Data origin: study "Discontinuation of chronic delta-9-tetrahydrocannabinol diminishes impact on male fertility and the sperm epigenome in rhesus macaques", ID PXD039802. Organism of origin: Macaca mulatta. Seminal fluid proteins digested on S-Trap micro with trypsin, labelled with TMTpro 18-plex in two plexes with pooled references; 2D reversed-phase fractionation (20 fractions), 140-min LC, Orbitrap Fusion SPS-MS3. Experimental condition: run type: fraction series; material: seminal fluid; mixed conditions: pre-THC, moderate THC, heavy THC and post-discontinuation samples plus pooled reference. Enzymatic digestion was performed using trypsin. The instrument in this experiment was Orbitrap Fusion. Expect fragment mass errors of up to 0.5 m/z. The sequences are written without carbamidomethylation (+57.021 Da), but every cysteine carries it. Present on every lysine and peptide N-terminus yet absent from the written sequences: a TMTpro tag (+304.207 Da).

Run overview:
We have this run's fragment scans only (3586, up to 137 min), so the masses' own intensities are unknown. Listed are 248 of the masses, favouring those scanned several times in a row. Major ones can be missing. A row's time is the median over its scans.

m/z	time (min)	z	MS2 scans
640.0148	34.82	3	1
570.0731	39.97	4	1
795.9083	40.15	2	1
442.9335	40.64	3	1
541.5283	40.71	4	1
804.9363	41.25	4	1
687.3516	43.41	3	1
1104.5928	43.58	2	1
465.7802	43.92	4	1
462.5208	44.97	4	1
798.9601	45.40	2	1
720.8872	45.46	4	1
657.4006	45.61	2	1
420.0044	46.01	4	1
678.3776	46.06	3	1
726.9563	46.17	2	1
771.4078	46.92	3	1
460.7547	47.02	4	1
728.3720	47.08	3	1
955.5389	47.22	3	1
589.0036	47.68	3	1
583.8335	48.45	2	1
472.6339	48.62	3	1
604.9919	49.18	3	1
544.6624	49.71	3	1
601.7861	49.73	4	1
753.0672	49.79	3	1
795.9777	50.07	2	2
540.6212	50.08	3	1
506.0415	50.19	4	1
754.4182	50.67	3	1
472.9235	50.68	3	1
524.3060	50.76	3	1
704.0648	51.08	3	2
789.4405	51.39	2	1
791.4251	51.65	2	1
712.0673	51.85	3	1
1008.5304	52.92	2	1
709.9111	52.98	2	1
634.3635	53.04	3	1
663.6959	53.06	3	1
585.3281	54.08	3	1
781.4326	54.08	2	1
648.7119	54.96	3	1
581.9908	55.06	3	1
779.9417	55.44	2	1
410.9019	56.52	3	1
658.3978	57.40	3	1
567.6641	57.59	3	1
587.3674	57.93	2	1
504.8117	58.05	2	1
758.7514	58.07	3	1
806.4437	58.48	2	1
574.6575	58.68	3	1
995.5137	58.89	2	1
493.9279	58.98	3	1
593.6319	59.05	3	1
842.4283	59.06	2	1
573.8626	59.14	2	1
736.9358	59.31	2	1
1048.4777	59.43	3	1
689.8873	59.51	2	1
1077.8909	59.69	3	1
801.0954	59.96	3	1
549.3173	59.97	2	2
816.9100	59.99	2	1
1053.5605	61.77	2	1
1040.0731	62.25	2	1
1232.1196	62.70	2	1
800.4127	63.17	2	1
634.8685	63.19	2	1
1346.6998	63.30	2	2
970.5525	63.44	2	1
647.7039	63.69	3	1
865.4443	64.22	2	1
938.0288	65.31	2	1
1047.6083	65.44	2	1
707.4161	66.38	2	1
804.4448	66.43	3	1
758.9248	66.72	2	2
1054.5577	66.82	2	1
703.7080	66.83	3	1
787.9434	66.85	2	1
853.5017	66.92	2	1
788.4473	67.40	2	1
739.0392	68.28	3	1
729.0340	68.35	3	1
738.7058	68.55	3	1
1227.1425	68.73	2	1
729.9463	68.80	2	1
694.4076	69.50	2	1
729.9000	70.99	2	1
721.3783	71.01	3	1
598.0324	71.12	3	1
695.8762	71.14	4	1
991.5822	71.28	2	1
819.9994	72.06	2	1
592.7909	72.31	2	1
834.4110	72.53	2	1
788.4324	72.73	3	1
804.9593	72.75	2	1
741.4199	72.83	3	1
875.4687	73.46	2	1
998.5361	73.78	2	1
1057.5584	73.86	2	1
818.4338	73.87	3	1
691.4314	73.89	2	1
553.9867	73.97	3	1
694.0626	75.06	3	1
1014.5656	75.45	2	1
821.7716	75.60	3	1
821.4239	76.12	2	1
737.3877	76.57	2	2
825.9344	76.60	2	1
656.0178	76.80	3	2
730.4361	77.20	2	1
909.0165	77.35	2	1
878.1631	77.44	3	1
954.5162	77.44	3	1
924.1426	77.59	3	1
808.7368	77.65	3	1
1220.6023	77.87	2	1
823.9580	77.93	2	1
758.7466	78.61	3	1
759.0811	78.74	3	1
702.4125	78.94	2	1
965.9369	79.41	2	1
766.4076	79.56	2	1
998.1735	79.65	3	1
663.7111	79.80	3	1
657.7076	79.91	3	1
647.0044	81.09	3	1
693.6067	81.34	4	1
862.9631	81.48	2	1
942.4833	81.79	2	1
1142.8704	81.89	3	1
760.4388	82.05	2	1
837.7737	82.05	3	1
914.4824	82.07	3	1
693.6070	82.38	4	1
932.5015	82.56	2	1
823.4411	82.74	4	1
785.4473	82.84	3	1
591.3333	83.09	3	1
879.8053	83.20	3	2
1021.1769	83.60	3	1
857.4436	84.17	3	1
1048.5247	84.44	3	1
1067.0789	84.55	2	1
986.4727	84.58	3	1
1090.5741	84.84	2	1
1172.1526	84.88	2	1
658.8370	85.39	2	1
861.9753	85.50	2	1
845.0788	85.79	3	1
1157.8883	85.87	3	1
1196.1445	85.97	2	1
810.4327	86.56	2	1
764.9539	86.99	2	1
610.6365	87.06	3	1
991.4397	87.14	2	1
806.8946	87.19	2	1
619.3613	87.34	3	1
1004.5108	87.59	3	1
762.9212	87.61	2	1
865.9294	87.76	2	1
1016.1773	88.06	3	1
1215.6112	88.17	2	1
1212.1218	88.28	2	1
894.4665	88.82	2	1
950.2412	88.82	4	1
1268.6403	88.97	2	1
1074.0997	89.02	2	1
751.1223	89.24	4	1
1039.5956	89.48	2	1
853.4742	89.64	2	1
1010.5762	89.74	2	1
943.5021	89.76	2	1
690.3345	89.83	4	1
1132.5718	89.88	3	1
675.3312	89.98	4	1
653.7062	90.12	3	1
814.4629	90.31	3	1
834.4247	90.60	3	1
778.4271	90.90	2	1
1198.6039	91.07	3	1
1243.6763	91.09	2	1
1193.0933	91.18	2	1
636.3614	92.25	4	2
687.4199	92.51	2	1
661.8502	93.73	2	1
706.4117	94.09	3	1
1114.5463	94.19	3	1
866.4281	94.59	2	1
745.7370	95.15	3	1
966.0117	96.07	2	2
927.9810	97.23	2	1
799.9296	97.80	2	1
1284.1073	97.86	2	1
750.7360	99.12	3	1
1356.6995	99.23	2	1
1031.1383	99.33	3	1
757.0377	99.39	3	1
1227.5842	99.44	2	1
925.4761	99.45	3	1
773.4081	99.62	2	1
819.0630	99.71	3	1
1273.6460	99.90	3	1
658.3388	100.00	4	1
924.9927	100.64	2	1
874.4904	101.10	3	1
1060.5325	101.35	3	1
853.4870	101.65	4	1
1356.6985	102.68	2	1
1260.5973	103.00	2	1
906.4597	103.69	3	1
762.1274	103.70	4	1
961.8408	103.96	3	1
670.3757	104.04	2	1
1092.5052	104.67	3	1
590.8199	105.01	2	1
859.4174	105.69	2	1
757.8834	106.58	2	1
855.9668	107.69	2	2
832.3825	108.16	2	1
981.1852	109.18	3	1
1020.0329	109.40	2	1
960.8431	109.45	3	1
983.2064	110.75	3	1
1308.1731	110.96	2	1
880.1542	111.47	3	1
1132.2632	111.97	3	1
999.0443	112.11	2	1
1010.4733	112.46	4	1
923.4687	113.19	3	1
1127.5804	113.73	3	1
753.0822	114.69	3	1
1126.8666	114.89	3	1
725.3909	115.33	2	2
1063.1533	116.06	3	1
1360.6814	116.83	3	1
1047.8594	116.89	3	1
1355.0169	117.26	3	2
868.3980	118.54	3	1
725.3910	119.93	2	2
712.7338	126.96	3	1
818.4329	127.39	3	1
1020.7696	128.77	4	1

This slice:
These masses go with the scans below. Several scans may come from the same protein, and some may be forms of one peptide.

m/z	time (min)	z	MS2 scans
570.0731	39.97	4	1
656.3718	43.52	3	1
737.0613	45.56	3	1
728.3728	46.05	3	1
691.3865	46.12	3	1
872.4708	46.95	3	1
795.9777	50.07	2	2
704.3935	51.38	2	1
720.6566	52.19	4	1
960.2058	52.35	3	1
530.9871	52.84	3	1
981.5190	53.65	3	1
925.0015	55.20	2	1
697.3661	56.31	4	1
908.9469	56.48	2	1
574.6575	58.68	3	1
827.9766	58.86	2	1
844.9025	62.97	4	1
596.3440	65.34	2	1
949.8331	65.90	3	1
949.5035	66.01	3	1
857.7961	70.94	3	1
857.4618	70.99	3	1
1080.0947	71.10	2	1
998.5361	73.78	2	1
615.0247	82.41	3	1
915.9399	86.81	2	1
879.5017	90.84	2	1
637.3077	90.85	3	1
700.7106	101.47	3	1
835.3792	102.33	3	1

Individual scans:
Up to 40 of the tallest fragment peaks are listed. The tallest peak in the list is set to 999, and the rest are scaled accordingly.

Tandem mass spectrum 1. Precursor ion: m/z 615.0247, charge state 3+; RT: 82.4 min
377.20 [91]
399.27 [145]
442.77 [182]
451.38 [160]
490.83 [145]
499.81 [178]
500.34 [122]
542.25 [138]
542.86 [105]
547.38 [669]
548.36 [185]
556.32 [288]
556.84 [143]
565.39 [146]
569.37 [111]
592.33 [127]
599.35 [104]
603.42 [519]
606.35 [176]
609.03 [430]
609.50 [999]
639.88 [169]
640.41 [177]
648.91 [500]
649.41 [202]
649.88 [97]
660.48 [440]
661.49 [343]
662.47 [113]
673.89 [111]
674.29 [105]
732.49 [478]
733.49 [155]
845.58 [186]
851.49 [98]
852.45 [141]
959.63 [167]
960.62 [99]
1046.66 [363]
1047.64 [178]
Sequence: IELHSNIETTLLR
Estimated probability: 99%
Source protein: ADAM metallopeptidase domain 7 (ADAM7, A0A5K1VF20)
Fragment annotation: 399.27 [b4++], 442.77 [b5++], 490.83 [b6-H2O++], 499.81 [b6++], 547.38 [b2], 548.36 [b2 iso1], 556.32 [b7++], 592.33 [y10++], 603.42 [y5], 609.03 [prec-H2O+++], 648.91 [y11++], 660.48 [b3], 732.49 [y6], 733.49 [y6 iso1], 845.58 [y7], 959.63 [y8], 960.62 [y8 iso1], 1046.66 [y9], 1047.64 [y9 iso1]

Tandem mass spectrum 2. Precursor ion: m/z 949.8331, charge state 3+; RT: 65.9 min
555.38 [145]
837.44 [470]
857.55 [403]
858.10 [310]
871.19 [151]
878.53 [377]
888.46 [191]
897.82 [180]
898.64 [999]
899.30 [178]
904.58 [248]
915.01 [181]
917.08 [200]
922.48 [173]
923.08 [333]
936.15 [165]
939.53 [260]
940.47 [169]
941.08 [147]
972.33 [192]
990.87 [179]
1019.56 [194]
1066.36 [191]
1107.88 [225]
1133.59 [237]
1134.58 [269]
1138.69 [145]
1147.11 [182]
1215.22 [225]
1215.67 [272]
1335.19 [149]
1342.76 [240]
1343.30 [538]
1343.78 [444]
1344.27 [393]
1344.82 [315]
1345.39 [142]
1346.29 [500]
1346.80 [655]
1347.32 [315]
Sequence: LHYGEN(deam)DVQKDVSQSSIYR
Estimated probability: 75%
Source protein: Semenogelin II (A0A5F8AN13), if the peptide is right
Fragment annotation: 555.38 [b2], 837.44 [b17+++], 857.55 [y12++], 897.82 [b10++], 904.58 [b5], 915.01 [y13++], 922.48 [y8-NH3], 939.53 [y8], 940.47 [y8 iso1], 1019.56 [b6], 1134.58 [b7], 1215.67 [y18++ or b8-H2O]

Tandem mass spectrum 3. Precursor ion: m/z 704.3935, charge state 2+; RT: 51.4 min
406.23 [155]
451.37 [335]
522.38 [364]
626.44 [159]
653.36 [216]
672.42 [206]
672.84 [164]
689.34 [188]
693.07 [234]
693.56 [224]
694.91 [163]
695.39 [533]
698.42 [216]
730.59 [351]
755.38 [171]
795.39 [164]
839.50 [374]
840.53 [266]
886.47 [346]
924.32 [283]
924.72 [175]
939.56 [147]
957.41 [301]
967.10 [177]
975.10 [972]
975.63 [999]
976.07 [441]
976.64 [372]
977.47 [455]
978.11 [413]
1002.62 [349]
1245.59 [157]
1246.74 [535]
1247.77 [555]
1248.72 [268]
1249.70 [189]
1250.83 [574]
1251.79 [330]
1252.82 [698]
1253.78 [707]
Sequence: TYGEMAK
Estimated probability: 99%
Source protein: 2-phosphoxylose phosphatase 1 (PXYLP1, F7CAT8)
Fragment annotation: 406.23 [b1], 451.37 [y1], 522.38 [y2], 626.44 [b3], 653.36 [y3], 695.39 [prec-H2O++], 755.38 [b4], 839.50 [y5], 886.47 [b5], 939.56 [b6-H2O], 957.41 [b6], 1002.62 [y6]

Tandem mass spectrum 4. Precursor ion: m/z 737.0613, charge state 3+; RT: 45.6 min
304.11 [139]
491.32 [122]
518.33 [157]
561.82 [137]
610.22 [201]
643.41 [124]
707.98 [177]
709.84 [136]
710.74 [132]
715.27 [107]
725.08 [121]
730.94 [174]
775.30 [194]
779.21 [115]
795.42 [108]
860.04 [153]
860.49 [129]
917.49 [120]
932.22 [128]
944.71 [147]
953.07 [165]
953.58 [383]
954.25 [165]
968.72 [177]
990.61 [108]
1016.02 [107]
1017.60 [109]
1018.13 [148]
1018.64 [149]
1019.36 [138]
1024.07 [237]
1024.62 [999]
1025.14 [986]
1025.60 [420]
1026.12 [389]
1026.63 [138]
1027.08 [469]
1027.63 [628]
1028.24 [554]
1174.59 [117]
Sequence: ANKISYQ(deam)SSSTEER
Estimated probability: 90%
Source protein: Semenogelin II (A0A5F8AN13)
Fragment annotation: 304.11 [y2], 518.33 [b4++], 561.82 [b5++], 643.41 [b6++], 707.98 [b7++], 795.42 [y7], 860.49 [y12++], 917.49 [y13++], 944.71 [b12-H2O++], 953.58 [b12++], 1017.60 [b4-H2O], 1018.13 [b13++], 1174.59 [y10]

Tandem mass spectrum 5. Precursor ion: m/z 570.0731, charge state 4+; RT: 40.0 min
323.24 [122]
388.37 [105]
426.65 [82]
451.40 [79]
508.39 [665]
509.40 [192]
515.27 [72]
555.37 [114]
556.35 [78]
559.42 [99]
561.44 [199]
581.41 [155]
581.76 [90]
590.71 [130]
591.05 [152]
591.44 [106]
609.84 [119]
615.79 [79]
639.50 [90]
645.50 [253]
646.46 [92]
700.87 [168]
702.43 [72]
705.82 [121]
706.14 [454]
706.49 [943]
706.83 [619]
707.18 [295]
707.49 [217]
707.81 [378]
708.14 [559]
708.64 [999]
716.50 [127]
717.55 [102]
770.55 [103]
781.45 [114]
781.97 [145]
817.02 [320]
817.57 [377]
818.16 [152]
Sequence: SYSQTEEKAHGK
Estimated probability: 99%
Source protein: Semenogelin II (A0A5F8AN13)
Fragment annotation: 323.24 [y3++], 451.40 [y1], 508.39 [y2], 509.40 [y2 iso1], 555.37 [b2], 639.50 [y6++], 645.50 [y3], 646.46 [y3 iso1], 716.50 [y4], 770.55 [b4], 781.45 [b8++], 817.02 [b9++]

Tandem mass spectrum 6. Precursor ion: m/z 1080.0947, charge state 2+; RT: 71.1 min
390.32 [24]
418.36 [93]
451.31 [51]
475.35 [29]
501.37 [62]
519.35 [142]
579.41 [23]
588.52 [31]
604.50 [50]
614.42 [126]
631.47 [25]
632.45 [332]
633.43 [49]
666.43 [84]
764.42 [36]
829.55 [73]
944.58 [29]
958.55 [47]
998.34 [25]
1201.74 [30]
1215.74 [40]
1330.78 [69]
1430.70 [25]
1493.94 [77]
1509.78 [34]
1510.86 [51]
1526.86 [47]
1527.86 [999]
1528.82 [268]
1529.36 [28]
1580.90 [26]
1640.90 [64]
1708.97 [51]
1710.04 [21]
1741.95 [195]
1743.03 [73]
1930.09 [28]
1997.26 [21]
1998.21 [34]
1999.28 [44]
Sequence: ITIPSQEQEYSQK
Estimated probability: 99%
Source protein: Semenogelin II (A0A5F8AN13)
Fragment annotation: 390.32 [a1], 418.36 [b1], 451.31 [y1], 501.37 [b2-H2O], 519.35 [b2], 579.41 [y2], 604.50 [a3], 614.42 [b3-H2O], 632.45 [b3], 633.43 [b3 iso1], 666.43 [y3], 764.42 [y10++], 829.55 [y4], 944.58 [b6], 958.55 [y5], 1201.74 [b8], 1215.74 [y7], 1330.78 [b9], 1430.70 [y9], 1493.94 [b10], 1509.78 [y10-H2O], 1510.86 [y10-NH3], 1527.86 [y10], 1528.82 [y10 iso1], 1580.90 [b11], 1640.90 [y11], 1708.97 [b12], 1710.04 [b12 iso1], 1741.95 [y12], 1743.03 [y12 iso1]

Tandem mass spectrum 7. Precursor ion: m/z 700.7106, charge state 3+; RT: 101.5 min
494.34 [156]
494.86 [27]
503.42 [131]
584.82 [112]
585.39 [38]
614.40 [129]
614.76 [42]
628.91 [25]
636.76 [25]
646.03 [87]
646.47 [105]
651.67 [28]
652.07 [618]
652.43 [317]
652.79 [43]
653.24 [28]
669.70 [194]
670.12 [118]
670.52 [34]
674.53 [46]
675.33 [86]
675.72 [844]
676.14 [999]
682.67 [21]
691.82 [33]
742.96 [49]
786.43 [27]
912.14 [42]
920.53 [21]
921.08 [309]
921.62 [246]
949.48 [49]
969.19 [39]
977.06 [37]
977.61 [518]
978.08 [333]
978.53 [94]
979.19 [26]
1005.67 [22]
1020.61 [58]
Sequence: VVSQSSIYSQTENLIAG
Estimated probability: 60%
Source protein: Semenogelin II (A0A5F8AN13), if the peptide is right
Fragment annotation: 503.42 [b2], 584.82 [b8++], 742.96 [b11++], 921.08 [b14++], 977.61 [b15++], 1005.67 [b7]

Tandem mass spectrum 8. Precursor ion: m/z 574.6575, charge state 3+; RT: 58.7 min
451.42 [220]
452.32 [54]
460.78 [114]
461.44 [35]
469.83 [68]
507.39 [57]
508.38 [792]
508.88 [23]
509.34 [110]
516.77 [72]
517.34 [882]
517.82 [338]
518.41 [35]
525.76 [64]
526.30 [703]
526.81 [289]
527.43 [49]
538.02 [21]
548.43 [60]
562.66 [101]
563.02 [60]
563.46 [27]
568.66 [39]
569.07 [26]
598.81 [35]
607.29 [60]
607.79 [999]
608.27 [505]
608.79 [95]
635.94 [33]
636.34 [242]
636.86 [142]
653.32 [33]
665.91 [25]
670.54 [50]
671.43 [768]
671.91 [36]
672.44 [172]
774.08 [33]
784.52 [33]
Sequence: SDASATTLYGK
Estimated probability: 99%
Source protein: Kelch-like protein 10 (KLHL10, G7NIJ7)
Fragment annotation: 451.42 [y1], 452.32 [y1 iso1], 460.78 [b7-H2O++], 507.39 [b2], 508.38 [y2], 517.34 [b8-H2O++], 526.30 [b8++], 607.79 [b9++], 636.34 [b10++], 671.43 [y3], 784.52 [y4]

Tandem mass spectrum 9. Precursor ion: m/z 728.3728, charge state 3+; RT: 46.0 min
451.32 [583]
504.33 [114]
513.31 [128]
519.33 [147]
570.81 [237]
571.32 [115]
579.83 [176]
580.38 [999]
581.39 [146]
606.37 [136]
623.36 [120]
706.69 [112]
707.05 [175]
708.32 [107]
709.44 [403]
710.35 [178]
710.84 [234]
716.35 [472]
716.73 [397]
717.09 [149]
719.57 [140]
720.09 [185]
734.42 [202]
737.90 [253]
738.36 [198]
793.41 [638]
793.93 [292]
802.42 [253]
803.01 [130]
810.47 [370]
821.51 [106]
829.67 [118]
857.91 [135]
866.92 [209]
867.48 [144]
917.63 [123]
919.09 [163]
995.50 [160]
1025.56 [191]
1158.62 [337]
Sequence: DVSQSSSYSQTEEK
Estimated probability: 99%
Source protein: Semenogelin II (A0A5F8AN13)
Fragment annotation: 451.32 [y1], 513.31 [y6++], 519.33 [b2], 570.81 [b8-H2O++], 579.83 [b8++], 580.38 [y2], 581.39 [y2 iso1], 606.37 [b3], 623.36 [b9++], 709.44 [y3], 710.35 [y3 iso1], 716.35 [b4-H2O or y10-H2O++], 734.42 [b4], 737.90 [b11++], 802.42 [b12++], 810.47 [y4], 821.51 [b5], 857.91 [b13-H2O++], 866.92 [b13++], 995.50 [b7], 1025.56 [y6], 1158.62 [b8]

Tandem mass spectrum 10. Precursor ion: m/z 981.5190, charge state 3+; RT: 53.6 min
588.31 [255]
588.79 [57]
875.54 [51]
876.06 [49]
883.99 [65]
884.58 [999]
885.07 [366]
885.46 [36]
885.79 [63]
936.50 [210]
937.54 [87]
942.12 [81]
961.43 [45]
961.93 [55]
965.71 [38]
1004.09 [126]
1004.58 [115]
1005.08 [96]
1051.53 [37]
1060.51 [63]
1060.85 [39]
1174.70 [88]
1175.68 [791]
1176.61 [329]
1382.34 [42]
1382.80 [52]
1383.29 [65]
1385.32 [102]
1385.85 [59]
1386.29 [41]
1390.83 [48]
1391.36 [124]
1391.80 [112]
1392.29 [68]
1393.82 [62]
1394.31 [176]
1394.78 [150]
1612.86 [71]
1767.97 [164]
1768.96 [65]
Sequence: RLHYGEN(deam)GVQKDVSQSSICR
Estimated probability: 60%
Source protein: Semenogelin II (A0A5F8AN13), if the peptide is right
Fragment annotation: 588.31 [b7++], 875.54 [y13-H2O++], 884.58 [y13++], 936.50 [y8], 937.54 [y8 iso1], 942.12 [y14++], 1004.09 [b12++], 1051.53 [y9], 1060.51 [b6], 1175.68 [b7], 1176.61 [b7 iso1], 1767.97 [y13], 1768.96 [y13 iso1]

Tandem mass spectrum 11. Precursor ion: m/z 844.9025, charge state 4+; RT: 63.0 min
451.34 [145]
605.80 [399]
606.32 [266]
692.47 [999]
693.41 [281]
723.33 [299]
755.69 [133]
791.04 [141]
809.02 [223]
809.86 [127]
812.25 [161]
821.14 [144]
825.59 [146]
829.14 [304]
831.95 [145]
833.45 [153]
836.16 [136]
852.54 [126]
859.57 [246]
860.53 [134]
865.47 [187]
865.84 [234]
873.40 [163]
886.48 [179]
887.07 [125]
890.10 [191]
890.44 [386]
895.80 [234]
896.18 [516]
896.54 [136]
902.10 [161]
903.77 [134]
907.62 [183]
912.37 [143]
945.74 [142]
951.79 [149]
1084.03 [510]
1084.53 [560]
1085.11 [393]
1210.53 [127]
Sequence: M(ox)AHQLGHNLGMQHDEFPCTCPSGK
Estimated probability: 50%
Not ruled out: MAHQLGHNLGM(ox)QHDEFPCTCPSGK (prob. 35%)
Source protein: ADAM metallopeptidase domain 7 (ADAM7, A0A5K1VF20)
Fragment annotation for the leading candidate: 451.34 [y1], 605.80 [y8++ or b8++], 692.47 [y4], 693.41 [y4 iso1], 723.33 [b16+++ or y16+++], 809.02 [b18+++], 852.54 [y5], 896.18 [b20+++], 1084.03 [b16++], 1210.53 [y8]

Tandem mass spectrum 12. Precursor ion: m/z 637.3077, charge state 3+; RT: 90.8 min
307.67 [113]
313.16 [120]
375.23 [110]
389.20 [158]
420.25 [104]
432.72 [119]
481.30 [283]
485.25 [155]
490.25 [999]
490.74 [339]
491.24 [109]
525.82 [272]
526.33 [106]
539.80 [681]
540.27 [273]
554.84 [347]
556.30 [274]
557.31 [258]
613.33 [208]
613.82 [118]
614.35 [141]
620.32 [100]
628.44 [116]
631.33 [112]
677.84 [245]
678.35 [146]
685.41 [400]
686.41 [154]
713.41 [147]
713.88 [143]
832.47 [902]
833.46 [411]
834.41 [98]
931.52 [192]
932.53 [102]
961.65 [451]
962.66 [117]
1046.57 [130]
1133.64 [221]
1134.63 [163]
Sequence: DHGYSDVFEAYFR
Estimated probability: 99%
Source protein: Xyloside xylosyltransferase 1 (XXYLT1, F6XJL0)
Fragment annotation: 307.67 [b3++], 389.20 [b4++], 420.25 [b1], 432.72 [b5++], 481.30 [b6-H2O++], 485.25 [y3], 490.25 [b6++], 539.80 [b7++], 556.30 [y4], 613.33 [b8++], 631.33 [prec-H2O+++], 685.41 [y5], 686.41 [y5 iso1], 713.41 [b10++], 832.47 [y6], 833.46 [y6 iso1], 931.52 [y7], 932.53 [y7 iso1], 1046.57 [y8], 1133.64 [y9], 1134.63 [y9 iso1]

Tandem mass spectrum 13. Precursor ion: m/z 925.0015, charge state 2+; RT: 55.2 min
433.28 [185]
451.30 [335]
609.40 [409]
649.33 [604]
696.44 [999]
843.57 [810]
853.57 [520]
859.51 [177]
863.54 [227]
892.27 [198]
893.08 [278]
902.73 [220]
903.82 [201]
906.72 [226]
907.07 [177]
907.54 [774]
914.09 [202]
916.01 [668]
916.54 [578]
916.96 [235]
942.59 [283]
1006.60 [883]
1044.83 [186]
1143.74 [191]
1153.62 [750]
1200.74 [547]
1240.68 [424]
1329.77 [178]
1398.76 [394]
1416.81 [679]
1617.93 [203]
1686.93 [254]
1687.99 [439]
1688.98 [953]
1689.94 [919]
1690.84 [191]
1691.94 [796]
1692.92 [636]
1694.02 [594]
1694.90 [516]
Sequence: QSEGSNVFSGTK
Estimated probability: 99%
Source protein: WBP2 N-terminal like (WBP2NL, F6XWY7)
Fragment annotation: 433.28 [b1], 451.30 [y1], 609.40 [y3], 649.33 [b3], 696.44 [y4], 843.57 [y5], 907.54 [b6], 916.01 [prec-H2O++], 942.59 [y6], 1006.60 [b7], 1143.74 [y8], 1153.62 [b8], 1200.74 [y9], 1240.68 [b9], 1329.77 [y10], 1398.76 [b11], 1416.81 [y11]

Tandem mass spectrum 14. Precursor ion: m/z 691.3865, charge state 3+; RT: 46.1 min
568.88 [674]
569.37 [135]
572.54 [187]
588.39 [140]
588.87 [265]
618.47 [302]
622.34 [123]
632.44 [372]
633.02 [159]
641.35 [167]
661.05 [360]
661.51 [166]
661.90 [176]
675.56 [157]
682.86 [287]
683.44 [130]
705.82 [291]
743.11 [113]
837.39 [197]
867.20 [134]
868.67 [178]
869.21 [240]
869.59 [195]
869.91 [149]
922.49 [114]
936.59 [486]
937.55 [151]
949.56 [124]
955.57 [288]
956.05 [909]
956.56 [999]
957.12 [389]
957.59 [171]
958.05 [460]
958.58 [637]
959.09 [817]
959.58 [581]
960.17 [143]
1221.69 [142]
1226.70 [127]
Sequence: GVQKDVSQSSICR
Estimated probability: 99%
Source protein: Semenogelin II (A0A5F8AN13)
Fragment annotation: 568.88 [b5++], 618.47 [b6++], 622.34 [y5], 837.39 [y7], 869.59 [b11++], 936.59 [y8], 937.55 [y8 iso1], 949.56 [b12++]

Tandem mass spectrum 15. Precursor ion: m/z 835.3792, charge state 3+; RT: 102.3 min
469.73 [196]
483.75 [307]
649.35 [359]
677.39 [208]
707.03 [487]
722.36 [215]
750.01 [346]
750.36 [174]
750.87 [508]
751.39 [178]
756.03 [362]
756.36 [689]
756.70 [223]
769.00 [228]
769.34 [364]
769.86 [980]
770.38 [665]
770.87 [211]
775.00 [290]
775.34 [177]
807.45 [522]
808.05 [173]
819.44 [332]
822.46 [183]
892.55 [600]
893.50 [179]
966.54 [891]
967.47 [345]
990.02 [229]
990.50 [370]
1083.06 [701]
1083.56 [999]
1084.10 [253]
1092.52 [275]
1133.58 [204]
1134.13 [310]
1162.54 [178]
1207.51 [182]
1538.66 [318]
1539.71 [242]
Sequence: HDDFFPYADGPHQFWTGY
Estimated probability: 90%
Source protein: Alpha-mannosidase (WDR83OS, F7BW43)
Fragment annotation: 469.73 [y7++], 483.75 [b5++], 649.35 [b8++], 707.03 [b9++], 722.36 [b15+++], 756.36 [b16+++], 769.86 [y13++], 775.00 [b11-H2O++], 819.44 [b4], 966.54 [b5], 967.47 [b5 iso1], 990.02 [b14++], 1083.06 [b15++], 1092.52 [y9], 1133.58 [b16++], 1207.51 [y10], 1538.66 [y13], 1539.71 [y13 iso1]

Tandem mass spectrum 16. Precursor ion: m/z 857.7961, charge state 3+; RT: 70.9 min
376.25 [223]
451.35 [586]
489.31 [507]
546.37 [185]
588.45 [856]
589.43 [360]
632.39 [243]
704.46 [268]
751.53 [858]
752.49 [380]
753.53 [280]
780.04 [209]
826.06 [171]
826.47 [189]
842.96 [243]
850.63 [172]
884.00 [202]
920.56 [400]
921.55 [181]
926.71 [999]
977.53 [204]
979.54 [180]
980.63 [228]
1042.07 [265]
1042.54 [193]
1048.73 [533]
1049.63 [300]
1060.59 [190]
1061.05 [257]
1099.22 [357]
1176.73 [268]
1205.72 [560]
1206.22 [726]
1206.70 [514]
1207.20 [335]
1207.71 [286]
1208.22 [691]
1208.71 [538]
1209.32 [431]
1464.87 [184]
Sequence: AIGSASEGAQSSLQEVYHK isolated at M+1
Estimated probability: 90%
Source protein: Proteasome subunit alpha type (PSMA5, I0FTI7)
Fragment annotation: 376.25 [b1 or y3++], 451.35 [y1], 489.31 [b2], 546.37 [b3], 588.45 [y2], 589.43 [y2 iso1], 632.39 [b11++], 704.46 [b5], 751.53 [y3], 752.49 [y3 iso1], 826.06 [y12++], 850.63 [y4], 920.56 [b7], 921.55 [b7 iso1], 977.53 [b8], 979.54 [y5], 1048.73 [b9], 1049.63 [b9 iso1], 1060.59 [b18++], 1176.73 [b10]

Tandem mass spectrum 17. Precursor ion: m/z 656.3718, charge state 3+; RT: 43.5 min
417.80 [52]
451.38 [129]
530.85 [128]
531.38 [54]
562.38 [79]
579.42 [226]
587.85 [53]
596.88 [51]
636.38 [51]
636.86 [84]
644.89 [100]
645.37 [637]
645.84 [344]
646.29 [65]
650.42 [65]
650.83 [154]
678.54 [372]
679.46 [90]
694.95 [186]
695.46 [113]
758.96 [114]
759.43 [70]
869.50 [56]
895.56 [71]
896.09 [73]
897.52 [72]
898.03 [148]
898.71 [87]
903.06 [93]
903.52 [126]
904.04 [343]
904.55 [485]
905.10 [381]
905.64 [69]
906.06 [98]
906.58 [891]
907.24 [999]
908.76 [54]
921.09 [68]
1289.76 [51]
Sequence: RLHYGENDVQK
Estimated probability: 99%
Source protein: Semenogelin II (A0A5F8AN13)
Fragment annotation: 451.38 [y1], 530.85 [b6++], 562.38 [y2-NH3], 579.42 [y2], 587.85 [b7++], 636.38 [b8-H2O++], 645.37 [b8++], 650.83 [prec-H2O+++], 678.54 [y3], 679.46 [y3 iso1], 694.95 [b9++], 758.96 [b10++], 1289.76 [b8]

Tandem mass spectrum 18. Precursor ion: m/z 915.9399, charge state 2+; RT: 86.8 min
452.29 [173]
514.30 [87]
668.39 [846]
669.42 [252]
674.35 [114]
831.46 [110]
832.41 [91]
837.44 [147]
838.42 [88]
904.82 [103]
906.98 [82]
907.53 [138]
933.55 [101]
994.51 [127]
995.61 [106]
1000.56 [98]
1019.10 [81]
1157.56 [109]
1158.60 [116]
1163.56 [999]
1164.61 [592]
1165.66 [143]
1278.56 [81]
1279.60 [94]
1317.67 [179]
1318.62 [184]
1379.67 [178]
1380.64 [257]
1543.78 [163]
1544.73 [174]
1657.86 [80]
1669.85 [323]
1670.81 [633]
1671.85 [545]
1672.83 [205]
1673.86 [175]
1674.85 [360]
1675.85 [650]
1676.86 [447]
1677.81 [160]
Sequence: FTDYYYCPELR
Estimated probability: 99%
Source protein: Kelch-like protein 10 (KLHL10, G7NIJ7)
Fragment annotation: 452.29 [b1], 514.30 [y4], 668.39 [b3], 669.42 [b3 iso1], 674.35 [y5], 831.46 [b4], 837.44 [y6], 838.42 [y6 iso1], 906.98 [prec-H2O++], 994.51 [b5], 1000.56 [y7], 1157.56 [b6], 1163.56 [y8], 1164.61 [y8 iso1], 1278.56 [y9], 1317.67 [b7], 1318.62 [b7 iso1], 1379.67 [y10], 1543.78 [b9], 1544.73 [b9 iso1]

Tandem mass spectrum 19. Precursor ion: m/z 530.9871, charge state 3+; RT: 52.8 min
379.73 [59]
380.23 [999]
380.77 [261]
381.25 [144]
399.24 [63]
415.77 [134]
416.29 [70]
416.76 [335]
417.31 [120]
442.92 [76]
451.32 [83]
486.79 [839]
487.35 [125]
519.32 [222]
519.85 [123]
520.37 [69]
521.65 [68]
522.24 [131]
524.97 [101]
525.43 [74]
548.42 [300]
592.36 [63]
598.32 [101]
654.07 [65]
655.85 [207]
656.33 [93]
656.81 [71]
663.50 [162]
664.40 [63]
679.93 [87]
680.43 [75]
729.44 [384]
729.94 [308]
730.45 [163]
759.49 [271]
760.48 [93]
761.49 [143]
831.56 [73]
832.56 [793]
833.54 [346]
Sequence: SQIQAPNPK
Estimated probability: 99%
Source protein: Semenogelin II (A0A5F8AN13)
Fragment annotation: 380.23 [y4++], 415.77 [y5++], 416.76 [b5++], 451.32 [y1], 520.37 [b2], 522.24 [b7++], 524.97 [prec-H2O+++], 548.42 [y2], 759.49 [y4], 760.48 [y4 iso1], 761.49 [b4], 832.56 [b5], 833.54 [b5 iso1]

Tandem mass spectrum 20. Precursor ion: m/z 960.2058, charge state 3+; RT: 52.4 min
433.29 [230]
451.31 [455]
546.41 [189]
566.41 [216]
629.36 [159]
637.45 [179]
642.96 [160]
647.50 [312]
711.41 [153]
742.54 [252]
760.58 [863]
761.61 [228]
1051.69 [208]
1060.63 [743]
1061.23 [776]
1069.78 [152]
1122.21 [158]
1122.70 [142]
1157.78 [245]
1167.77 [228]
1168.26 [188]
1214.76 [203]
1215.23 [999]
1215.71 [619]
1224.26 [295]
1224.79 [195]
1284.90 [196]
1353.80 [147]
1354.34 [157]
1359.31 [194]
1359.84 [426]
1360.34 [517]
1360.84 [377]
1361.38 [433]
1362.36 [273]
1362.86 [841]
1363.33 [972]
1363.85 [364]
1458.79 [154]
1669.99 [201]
Sequence: QITIPSQEQEHSQKANK
Estimated probability: 90%
Source protein: Semenogelin II (A0A5F8AN13)
Fragment annotation: 433.29 [b1], 451.31 [y1], 546.41 [b2], 629.36 [b3-H2O], 647.50 [b3], 711.41 [y7++], 742.54 [b4-H2O], 760.58 [b4], 761.61 [b4 iso1], 1051.69 [y4-NH3 or y13-NH3++], 1122.21 [b14++], 1157.78 [b15++], 1214.76 [b16++ or y16-H2O++], 1458.79 [b10]

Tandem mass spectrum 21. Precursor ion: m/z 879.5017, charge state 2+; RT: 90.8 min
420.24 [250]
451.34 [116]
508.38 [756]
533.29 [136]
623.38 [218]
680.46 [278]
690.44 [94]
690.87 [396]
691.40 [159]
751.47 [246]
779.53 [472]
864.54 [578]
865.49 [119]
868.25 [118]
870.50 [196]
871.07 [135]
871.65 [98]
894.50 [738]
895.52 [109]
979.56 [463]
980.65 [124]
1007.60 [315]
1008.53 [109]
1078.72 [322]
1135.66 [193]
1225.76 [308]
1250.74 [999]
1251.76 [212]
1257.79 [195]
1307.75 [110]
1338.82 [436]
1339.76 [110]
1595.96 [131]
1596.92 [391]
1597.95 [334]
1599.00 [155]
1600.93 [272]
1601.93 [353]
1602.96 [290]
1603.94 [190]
Sequence: DLFVDIQDGK
Estimated probability: 99%
Source protein: Calmin (CLMN, A0A1D5QQ41)
Fragment annotation: 420.24 [b1], 451.34 [y1], 508.38 [y2], 533.29 [b2], 623.38 [y3], 680.46 [b3], 751.47 [y4], 779.53 [b4], 864.54 [y5], 865.49 [y5 iso1], 870.50 [prec-H2O++], 894.50 [b5], 895.52 [b5 iso1], 979.56 [y6], 980.65 [y6 iso1], 1007.60 [b6], 1008.53 [b6 iso1], 1078.72 [y7], 1135.66 [b7], 1225.76 [y8], 1250.74 [b8], 1251.76 [b8 iso1], 1307.75 [b9], 1338.82 [y9], 1339.76 [y9 iso1]

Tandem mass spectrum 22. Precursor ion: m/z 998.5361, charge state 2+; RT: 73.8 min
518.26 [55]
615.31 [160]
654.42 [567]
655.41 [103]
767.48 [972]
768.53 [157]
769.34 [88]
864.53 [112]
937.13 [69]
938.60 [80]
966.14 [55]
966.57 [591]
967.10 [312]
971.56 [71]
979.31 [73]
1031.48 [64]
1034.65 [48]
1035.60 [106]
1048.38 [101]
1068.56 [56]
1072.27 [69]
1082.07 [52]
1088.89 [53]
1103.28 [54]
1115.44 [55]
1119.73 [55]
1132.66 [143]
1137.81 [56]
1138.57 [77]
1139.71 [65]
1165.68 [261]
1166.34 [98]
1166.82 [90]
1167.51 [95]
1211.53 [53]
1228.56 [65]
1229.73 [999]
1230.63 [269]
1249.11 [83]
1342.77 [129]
Sequence: SFDIPPPPM(ox)NEK
Estimated probability: 90%
Source protein: Phosphoglycerate mutase (PGAM2, G7MLE5)
Fragment annotation: 518.26 [y6++], 615.31 [y8++], 654.42 [b3], 655.41 [b3 iso1], 767.48 [b4], 768.53 [b4 iso1], 864.53 [b5], 938.60 [y5], 1035.60 [y6], 1132.66 [y7], 1137.81 [b8-H2O], 1229.73 [y8], 1230.63 [y8 iso1], 1342.77 [y9]

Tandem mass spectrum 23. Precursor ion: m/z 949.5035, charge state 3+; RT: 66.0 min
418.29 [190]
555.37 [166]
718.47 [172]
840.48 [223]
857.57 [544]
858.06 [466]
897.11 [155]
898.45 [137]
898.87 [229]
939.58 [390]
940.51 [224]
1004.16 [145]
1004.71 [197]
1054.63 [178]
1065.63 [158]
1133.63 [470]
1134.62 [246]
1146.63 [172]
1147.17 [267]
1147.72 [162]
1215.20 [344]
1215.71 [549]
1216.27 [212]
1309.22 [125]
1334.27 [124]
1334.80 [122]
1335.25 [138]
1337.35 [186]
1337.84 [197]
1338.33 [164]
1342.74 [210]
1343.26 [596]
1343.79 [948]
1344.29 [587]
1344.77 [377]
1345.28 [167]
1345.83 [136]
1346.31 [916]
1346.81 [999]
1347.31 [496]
Sequence: LHYGENDVQKDVSQSSIYR
Estimated probability: 90%
Source protein: Semenogelin II (A0A5F8AN13)
Fragment annotation: 418.29 [b1], 555.37 [b2], 718.47 [b3], 840.48 [y7], 857.57 [y12++], 897.11 [b10++], 939.58 [y8], 940.51 [y8 iso1], 1004.16 [b12++], 1054.63 [y9], 1133.63 [b7], 1134.62 [b7 iso1], 1215.20 [y18++], 1342.74 [b9-H2O]

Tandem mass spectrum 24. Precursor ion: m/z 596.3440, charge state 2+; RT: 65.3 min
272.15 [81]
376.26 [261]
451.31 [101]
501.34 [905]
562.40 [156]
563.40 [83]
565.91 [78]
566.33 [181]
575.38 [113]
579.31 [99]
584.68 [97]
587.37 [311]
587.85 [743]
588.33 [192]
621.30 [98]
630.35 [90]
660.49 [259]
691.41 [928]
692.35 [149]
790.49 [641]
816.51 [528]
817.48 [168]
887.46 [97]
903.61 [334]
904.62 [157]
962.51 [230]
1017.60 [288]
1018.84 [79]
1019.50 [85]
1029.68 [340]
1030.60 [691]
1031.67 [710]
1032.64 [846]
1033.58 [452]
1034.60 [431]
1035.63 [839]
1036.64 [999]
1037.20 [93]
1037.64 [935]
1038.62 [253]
Sequence: AWEVINR
Estimated probability: 99%
Source protein: Apolipoprotein C-I, basic form (APOC1B, H9FNA4)
Fragment annotation: 272.15 [y2-NH3], 376.26 [b1], 501.34 [y4], 562.40 [b2], 587.37 [prec-H2O++], 630.35 [y5], 691.41 [b3], 692.35 [b3 iso1], 790.49 [b4], 816.51 [y6], 817.48 [y6 iso1], 903.61 [b5], 904.62 [b5 iso1], 1017.60 [b6]

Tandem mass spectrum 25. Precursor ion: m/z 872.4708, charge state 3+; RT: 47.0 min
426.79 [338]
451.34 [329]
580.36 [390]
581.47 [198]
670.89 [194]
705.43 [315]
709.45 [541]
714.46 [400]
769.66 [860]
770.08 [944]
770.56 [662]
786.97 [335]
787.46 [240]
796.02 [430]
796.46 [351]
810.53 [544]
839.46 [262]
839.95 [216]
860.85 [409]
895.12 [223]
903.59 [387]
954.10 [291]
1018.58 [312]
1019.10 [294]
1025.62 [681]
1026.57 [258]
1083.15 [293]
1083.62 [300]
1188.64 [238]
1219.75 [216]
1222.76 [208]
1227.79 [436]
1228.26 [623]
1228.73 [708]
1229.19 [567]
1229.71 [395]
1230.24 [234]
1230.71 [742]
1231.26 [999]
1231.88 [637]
Compared with scan 9, the neutral mass is about 432.29 Da heavier. The peaks in common include that scan's y1, y2, y3, y4 and y6. Moved by the same mass, divided by the ion's charge: scan 9's b8++ to 796.02 (b9++ here), b9++ to 839.46 (b10++ here), b11++ to 954.10 (b12++ here), b12++ to 1018.58 (b13++ here), b13++ to 1083.15 (b14++ here).
Sequence: KDVSQSSSYSQTEEK
Estimated probability: 99%
Source protein: Semenogelin II (A0A5F8AN13)
Fragment annotation: 426.79 [b2++], 451.34 [y1], 580.36 [y2], 581.47 [y2 iso1], 670.89 [b7++], 709.45 [y3], 714.46 [b8++], 796.02 [b9++], 810.53 [y4], 839.46 [b10++], 903.59 [b11++], 954.10 [b12++], 1018.58 [b13++], 1025.62 [y6], 1026.57 [y6 iso1], 1083.15 [b14++], 1188.64 [y7]

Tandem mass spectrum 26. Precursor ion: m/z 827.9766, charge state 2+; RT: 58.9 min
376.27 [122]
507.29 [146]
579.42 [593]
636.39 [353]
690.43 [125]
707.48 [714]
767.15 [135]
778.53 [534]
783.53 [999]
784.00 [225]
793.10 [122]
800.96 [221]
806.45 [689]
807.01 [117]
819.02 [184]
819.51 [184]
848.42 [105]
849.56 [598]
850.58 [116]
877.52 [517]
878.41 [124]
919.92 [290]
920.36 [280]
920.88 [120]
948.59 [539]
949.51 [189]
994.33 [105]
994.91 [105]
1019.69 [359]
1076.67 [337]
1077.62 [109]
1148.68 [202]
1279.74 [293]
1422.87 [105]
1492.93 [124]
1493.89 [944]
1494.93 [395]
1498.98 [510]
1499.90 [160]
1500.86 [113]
Sequence: AMEAVAAQGKA
Estimated probability: 99%
Source protein: Phosphoglycerate mutase (PGAM2, G7MLE5)
Fragment annotation: 376.27 [b1], 507.29 [b2], 579.42 [y3], 636.39 [b3], 690.43 [y4-NH3 or b4-NH3], 707.48 [y4], 778.53 [y5], 783.53 [b10++], 806.45 [b5], 819.02 [prec-H2O++], 849.56 [y6], 850.58 [y6 iso1], 877.52 [b6], 878.41 [b6 iso1], 948.59 [y7], 949.51 [y7 iso1], 1019.69 [y8], 1076.67 [b8], 1077.62 [b8 iso1], 1148.68 [y9], 1279.74 [y10]

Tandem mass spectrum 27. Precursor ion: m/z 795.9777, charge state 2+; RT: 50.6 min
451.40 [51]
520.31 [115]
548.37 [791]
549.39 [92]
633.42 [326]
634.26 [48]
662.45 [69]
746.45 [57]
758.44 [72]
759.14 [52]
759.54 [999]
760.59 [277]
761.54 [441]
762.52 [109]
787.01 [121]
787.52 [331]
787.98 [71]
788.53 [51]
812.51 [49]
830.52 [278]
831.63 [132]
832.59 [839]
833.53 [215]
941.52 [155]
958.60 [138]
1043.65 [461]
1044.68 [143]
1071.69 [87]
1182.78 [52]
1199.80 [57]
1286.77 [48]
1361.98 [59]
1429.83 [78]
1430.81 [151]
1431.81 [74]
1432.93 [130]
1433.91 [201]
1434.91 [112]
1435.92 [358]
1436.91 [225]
The same neutral mass as scan 19, at another charge, but 2 min earlier. Shared peaks include scan 19's b2, b4, b5, y1, y2 and y4.
Sequence: SQIQAPNPK
Estimated probability: 99%
Source protein: Semenogelin II (A0A5F8AN13)
Fragment annotation: 451.40 [y1], 520.31 [b2], 548.37 [y2], 549.39 [y2 iso1], 633.42 [b3], 634.26 [b3 iso1], 662.45 [y3], 759.54 [y4], 760.59 [y4 iso1], 761.54 [b4], 762.52 [b4 iso1], 787.01 [prec-H2O++], 812.51 [y5-H2O], 830.52 [y5], 831.63 [y5 iso1], 832.59 [b5], 833.53 [b5 iso1], 941.52 [y6-NH3], 958.60 [y6], 1043.65 [b7], 1044.68 [b7 iso1], 1071.69 [y7], 1182.78 [y8-NH3], 1199.80 [y8]

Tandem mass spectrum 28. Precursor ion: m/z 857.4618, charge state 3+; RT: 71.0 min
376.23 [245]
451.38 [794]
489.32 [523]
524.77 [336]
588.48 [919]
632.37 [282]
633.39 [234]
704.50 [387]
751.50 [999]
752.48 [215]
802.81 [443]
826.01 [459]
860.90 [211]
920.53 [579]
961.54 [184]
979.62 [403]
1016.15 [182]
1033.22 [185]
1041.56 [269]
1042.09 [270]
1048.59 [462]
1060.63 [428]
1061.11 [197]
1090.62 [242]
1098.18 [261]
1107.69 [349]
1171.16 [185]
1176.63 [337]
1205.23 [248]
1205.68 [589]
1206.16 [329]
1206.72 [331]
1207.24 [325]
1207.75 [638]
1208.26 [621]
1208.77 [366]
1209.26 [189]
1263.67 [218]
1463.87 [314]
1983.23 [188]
Sequence: AIGSASEGAQSSLQEVYHK
Estimated probability: 99%
Source protein: Proteasome subunit alpha type (PSMA5, I0FTI7)
Fragment annotation: 376.23 [b1], 451.38 [y1], 489.32 [b2], 524.77 [b9++], 588.48 [y2], 632.37 [b11++], 704.50 [b5], 751.50 [y3], 752.48 [y3 iso1], 826.01 [y12++], 860.90 [b15++], 920.53 [b7], 979.62 [y5], 1041.56 [y17++], 1048.59 [b9], 1060.63 [b18++], 1090.62 [y6-NH3], 1098.18 [y18++], 1107.69 [y6], 1176.63 [b10], 1263.67 [b11], 1463.87 [b13], 1983.23 [b17]

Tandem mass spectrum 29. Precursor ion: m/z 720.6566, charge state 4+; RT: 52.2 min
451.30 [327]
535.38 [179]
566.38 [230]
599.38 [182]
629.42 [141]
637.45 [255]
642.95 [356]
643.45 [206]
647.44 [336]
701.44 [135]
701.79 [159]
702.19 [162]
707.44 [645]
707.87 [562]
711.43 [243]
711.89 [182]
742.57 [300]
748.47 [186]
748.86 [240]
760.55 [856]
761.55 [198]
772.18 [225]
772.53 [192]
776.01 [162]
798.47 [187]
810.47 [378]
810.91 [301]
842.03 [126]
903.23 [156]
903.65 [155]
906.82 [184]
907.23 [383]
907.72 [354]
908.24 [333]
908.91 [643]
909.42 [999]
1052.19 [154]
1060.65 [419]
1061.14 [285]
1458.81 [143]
Relative to scan 20, the neutral mass is about 1.00 Da heavier. Recurring here: that scan's b3, b4, b10, y1 and y7++.
Sequence: QITIPSQEQEHSQKAN(deam)K
Estimated probability: 95%
Source protein: Semenogelin II (A0A5F8AN13)
Fragment annotation: 451.30 [y1], 535.38 [y4++], 566.38 [y2], 599.38 [y5++], 629.42 [b3-H2O], 637.45 [y3], 642.95 [y6++], 647.44 [b3], 707.44 [y13+++], 711.43 [y7++], 748.47 [b14+++], 760.55 [b4], 761.55 [b4 iso1], 772.18 [b15+++], 776.01 [y8++], 798.47 [b11++], 810.47 [b16+++], 842.03 [b12++], 1060.65 [y13++], 1458.81 [b10]

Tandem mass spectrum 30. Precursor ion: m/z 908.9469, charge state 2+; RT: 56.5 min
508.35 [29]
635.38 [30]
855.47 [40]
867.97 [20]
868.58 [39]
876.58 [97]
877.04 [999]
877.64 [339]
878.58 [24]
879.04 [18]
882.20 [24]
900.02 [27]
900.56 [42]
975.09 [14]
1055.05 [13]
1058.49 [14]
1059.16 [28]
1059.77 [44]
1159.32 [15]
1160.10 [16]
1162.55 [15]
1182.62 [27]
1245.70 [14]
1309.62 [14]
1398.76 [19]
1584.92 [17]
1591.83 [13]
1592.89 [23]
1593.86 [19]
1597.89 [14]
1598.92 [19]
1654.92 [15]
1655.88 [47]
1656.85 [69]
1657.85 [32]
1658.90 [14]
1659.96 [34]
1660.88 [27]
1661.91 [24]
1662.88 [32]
Sequence: NSEGYCFM(ox)GK
Estimated probability: 90%
Source protein: ADAM metallopeptidase domain 7 (ADAM7, A0A5K1VF20)
Fragment annotation: 508.35 [y2], 635.38 [b3], 855.47 [b5], 900.02 [prec-H2O++], 1162.55 [b7], 1182.62 [y7], 1309.62 [b8]

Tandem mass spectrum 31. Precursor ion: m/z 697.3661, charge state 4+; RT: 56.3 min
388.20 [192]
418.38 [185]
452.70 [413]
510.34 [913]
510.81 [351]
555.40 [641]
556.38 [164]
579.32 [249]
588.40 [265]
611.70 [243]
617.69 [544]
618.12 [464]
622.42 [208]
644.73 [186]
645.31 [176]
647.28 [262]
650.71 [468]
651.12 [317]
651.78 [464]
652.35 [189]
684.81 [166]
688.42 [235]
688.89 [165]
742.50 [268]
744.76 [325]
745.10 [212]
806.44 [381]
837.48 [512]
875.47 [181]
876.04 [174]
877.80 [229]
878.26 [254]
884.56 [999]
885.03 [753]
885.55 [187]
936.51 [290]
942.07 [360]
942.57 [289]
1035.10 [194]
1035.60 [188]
Against scan 14, the neutral mass is about 714.30 Da heavier. Recurring here: scan 14's y5, y7 and y8.
Sequence: LHYGEN(deam)GVQKDVSQSSICR
Estimated probability: 98%
Source protein: Semenogelin II (A0A5F8AN13)
Fragment annotation: 388.20 [b4++], 418.38 [b1], 452.70 [b5++], 510.34 [b6++], 555.40 [b2], 556.38 [b2 iso1], 588.40 [b8++], 622.42 [y5], 651.12 [b12+++], 742.50 [y10++], 744.76 [y17+++], 806.44 [y11++], 837.48 [y7], 884.56 [y13++], 936.51 [y8], 942.07 [y14++], 1035.10 [y16++]

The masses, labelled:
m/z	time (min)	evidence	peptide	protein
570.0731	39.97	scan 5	SYSQTEEKAHGK	Semenogelin II (A0A5F8AN13)
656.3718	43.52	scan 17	RLHYGENDVQK	Semenogelin II (A0A5F8AN13)
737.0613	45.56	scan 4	ANKISYQ(deam)SSSTEER	Semenogelin II (A0A5F8AN13)
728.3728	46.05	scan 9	DVSQSSSYSQTEEK	Semenogelin II (A0A5F8AN13)
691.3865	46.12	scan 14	GVQKDVSQSSICR	Semenogelin II (A0A5F8AN13)
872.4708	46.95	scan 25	KDVSQSSSYSQTEEK	Semenogelin II (A0A5F8AN13)
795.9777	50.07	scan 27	SQIQAPNPK	Semenogelin II (A0A5F8AN13)
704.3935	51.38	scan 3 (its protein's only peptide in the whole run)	TYGEMAK	PXYLP1 (rests on one peptide)
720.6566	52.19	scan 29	QITIPSQEQEHSQKAN(deam)K	Semenogelin II (A0A5F8AN13)
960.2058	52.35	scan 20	QITIPSQEQEHSQKANK	Semenogelin II (A0A5F8AN13)
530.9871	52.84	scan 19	SQIQAPNPK	Semenogelin II (A0A5F8AN13)
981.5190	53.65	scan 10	RLHYGEN(deam)GVQKDVSQSSICR (uncertain)	Semenogelin II (A0A5F8AN13), if the peptide is right
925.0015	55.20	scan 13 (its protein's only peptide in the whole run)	QSEGSNVFSGTK	WBP2NL (rests on one peptide)
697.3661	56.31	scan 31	LHYGEN(deam)GVQKDVSQSSICR	Semenogelin II (A0A5F8AN13)
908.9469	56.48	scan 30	NSEGYCFM(ox)GK	ADAM7
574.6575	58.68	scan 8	SDASATTLYGK	KLHL10
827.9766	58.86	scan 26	AMEAVAAQGKA	PGAM2
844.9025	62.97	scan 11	M(ox)AHQLGHNLGMQHDEFPCTCPSGK (site uncertain)	ADAM7
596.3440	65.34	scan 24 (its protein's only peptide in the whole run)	AWEVINR	APOC1B (rests on one peptide)
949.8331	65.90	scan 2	LHYGEN(deam)DVQKDVSQSSIYR (uncertain)	Semenogelin II (A0A5F8AN13), if the peptide is right
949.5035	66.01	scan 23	LHYGENDVQKDVSQSSIYR	Semenogelin II (A0A5F8AN13)
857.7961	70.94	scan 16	AIGSASEGAQSSLQEVYHK isolated at M+1	PSMA5
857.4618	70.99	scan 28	AIGSASEGAQSSLQEVYHK	PSMA5
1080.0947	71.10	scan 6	ITIPSQEQEYSQK	Semenogelin II (A0A5F8AN13)
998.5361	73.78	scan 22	SFDIPPPPM(ox)NEK	PGAM2
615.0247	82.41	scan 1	IELHSNIETTLLR	ADAM7
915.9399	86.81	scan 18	FTDYYYCPELR	KLHL10
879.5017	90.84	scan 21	DLFVDIQDGK	CLMN
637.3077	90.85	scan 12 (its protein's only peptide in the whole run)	DHGYSDVFEAYFR	XXYLT1 (rests on one peptide)
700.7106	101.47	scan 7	VVSQSSIYSQTENLIAG (uncertain)	Semenogelin II (A0A5F8AN13), if the peptide is right
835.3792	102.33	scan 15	HDDFFPYADGPHQFWTGY	WDR83OS

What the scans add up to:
- Scans 1, 11 and 30: 3 peptides of ADAM metallopeptidase domain 7 (ADAM7, A0A5K1VF20). These scans cover residues 258-270, 333-356 and 494-503 of its 776 residues.
- Scans 4, 5, 6, 9, 14, 17, 19, 20, 23, 25, 27, 29 and 31: 11 peptides of Semenogelin II (A0A5F8AN13). These scans cover residues 397-410, 412-430, 444-456, 471-490, 541-559, 563-579 and 680-688 of its 756 residues. Scans 2, 7 and 10 may belong here too.
- Scans 8 and 18: 2 peptides of Kelch-like protein 10 (KLHL10, G7NIJ7). These scans cover residues 147-157 and 424-434 of its 608 residues.
- Scans 22 and 26: 2 peptides of Phosphoglycerate mutase (PGAM2, G7MLE5). These scans cover residues 118-129 and 242-252 of its 253 residues.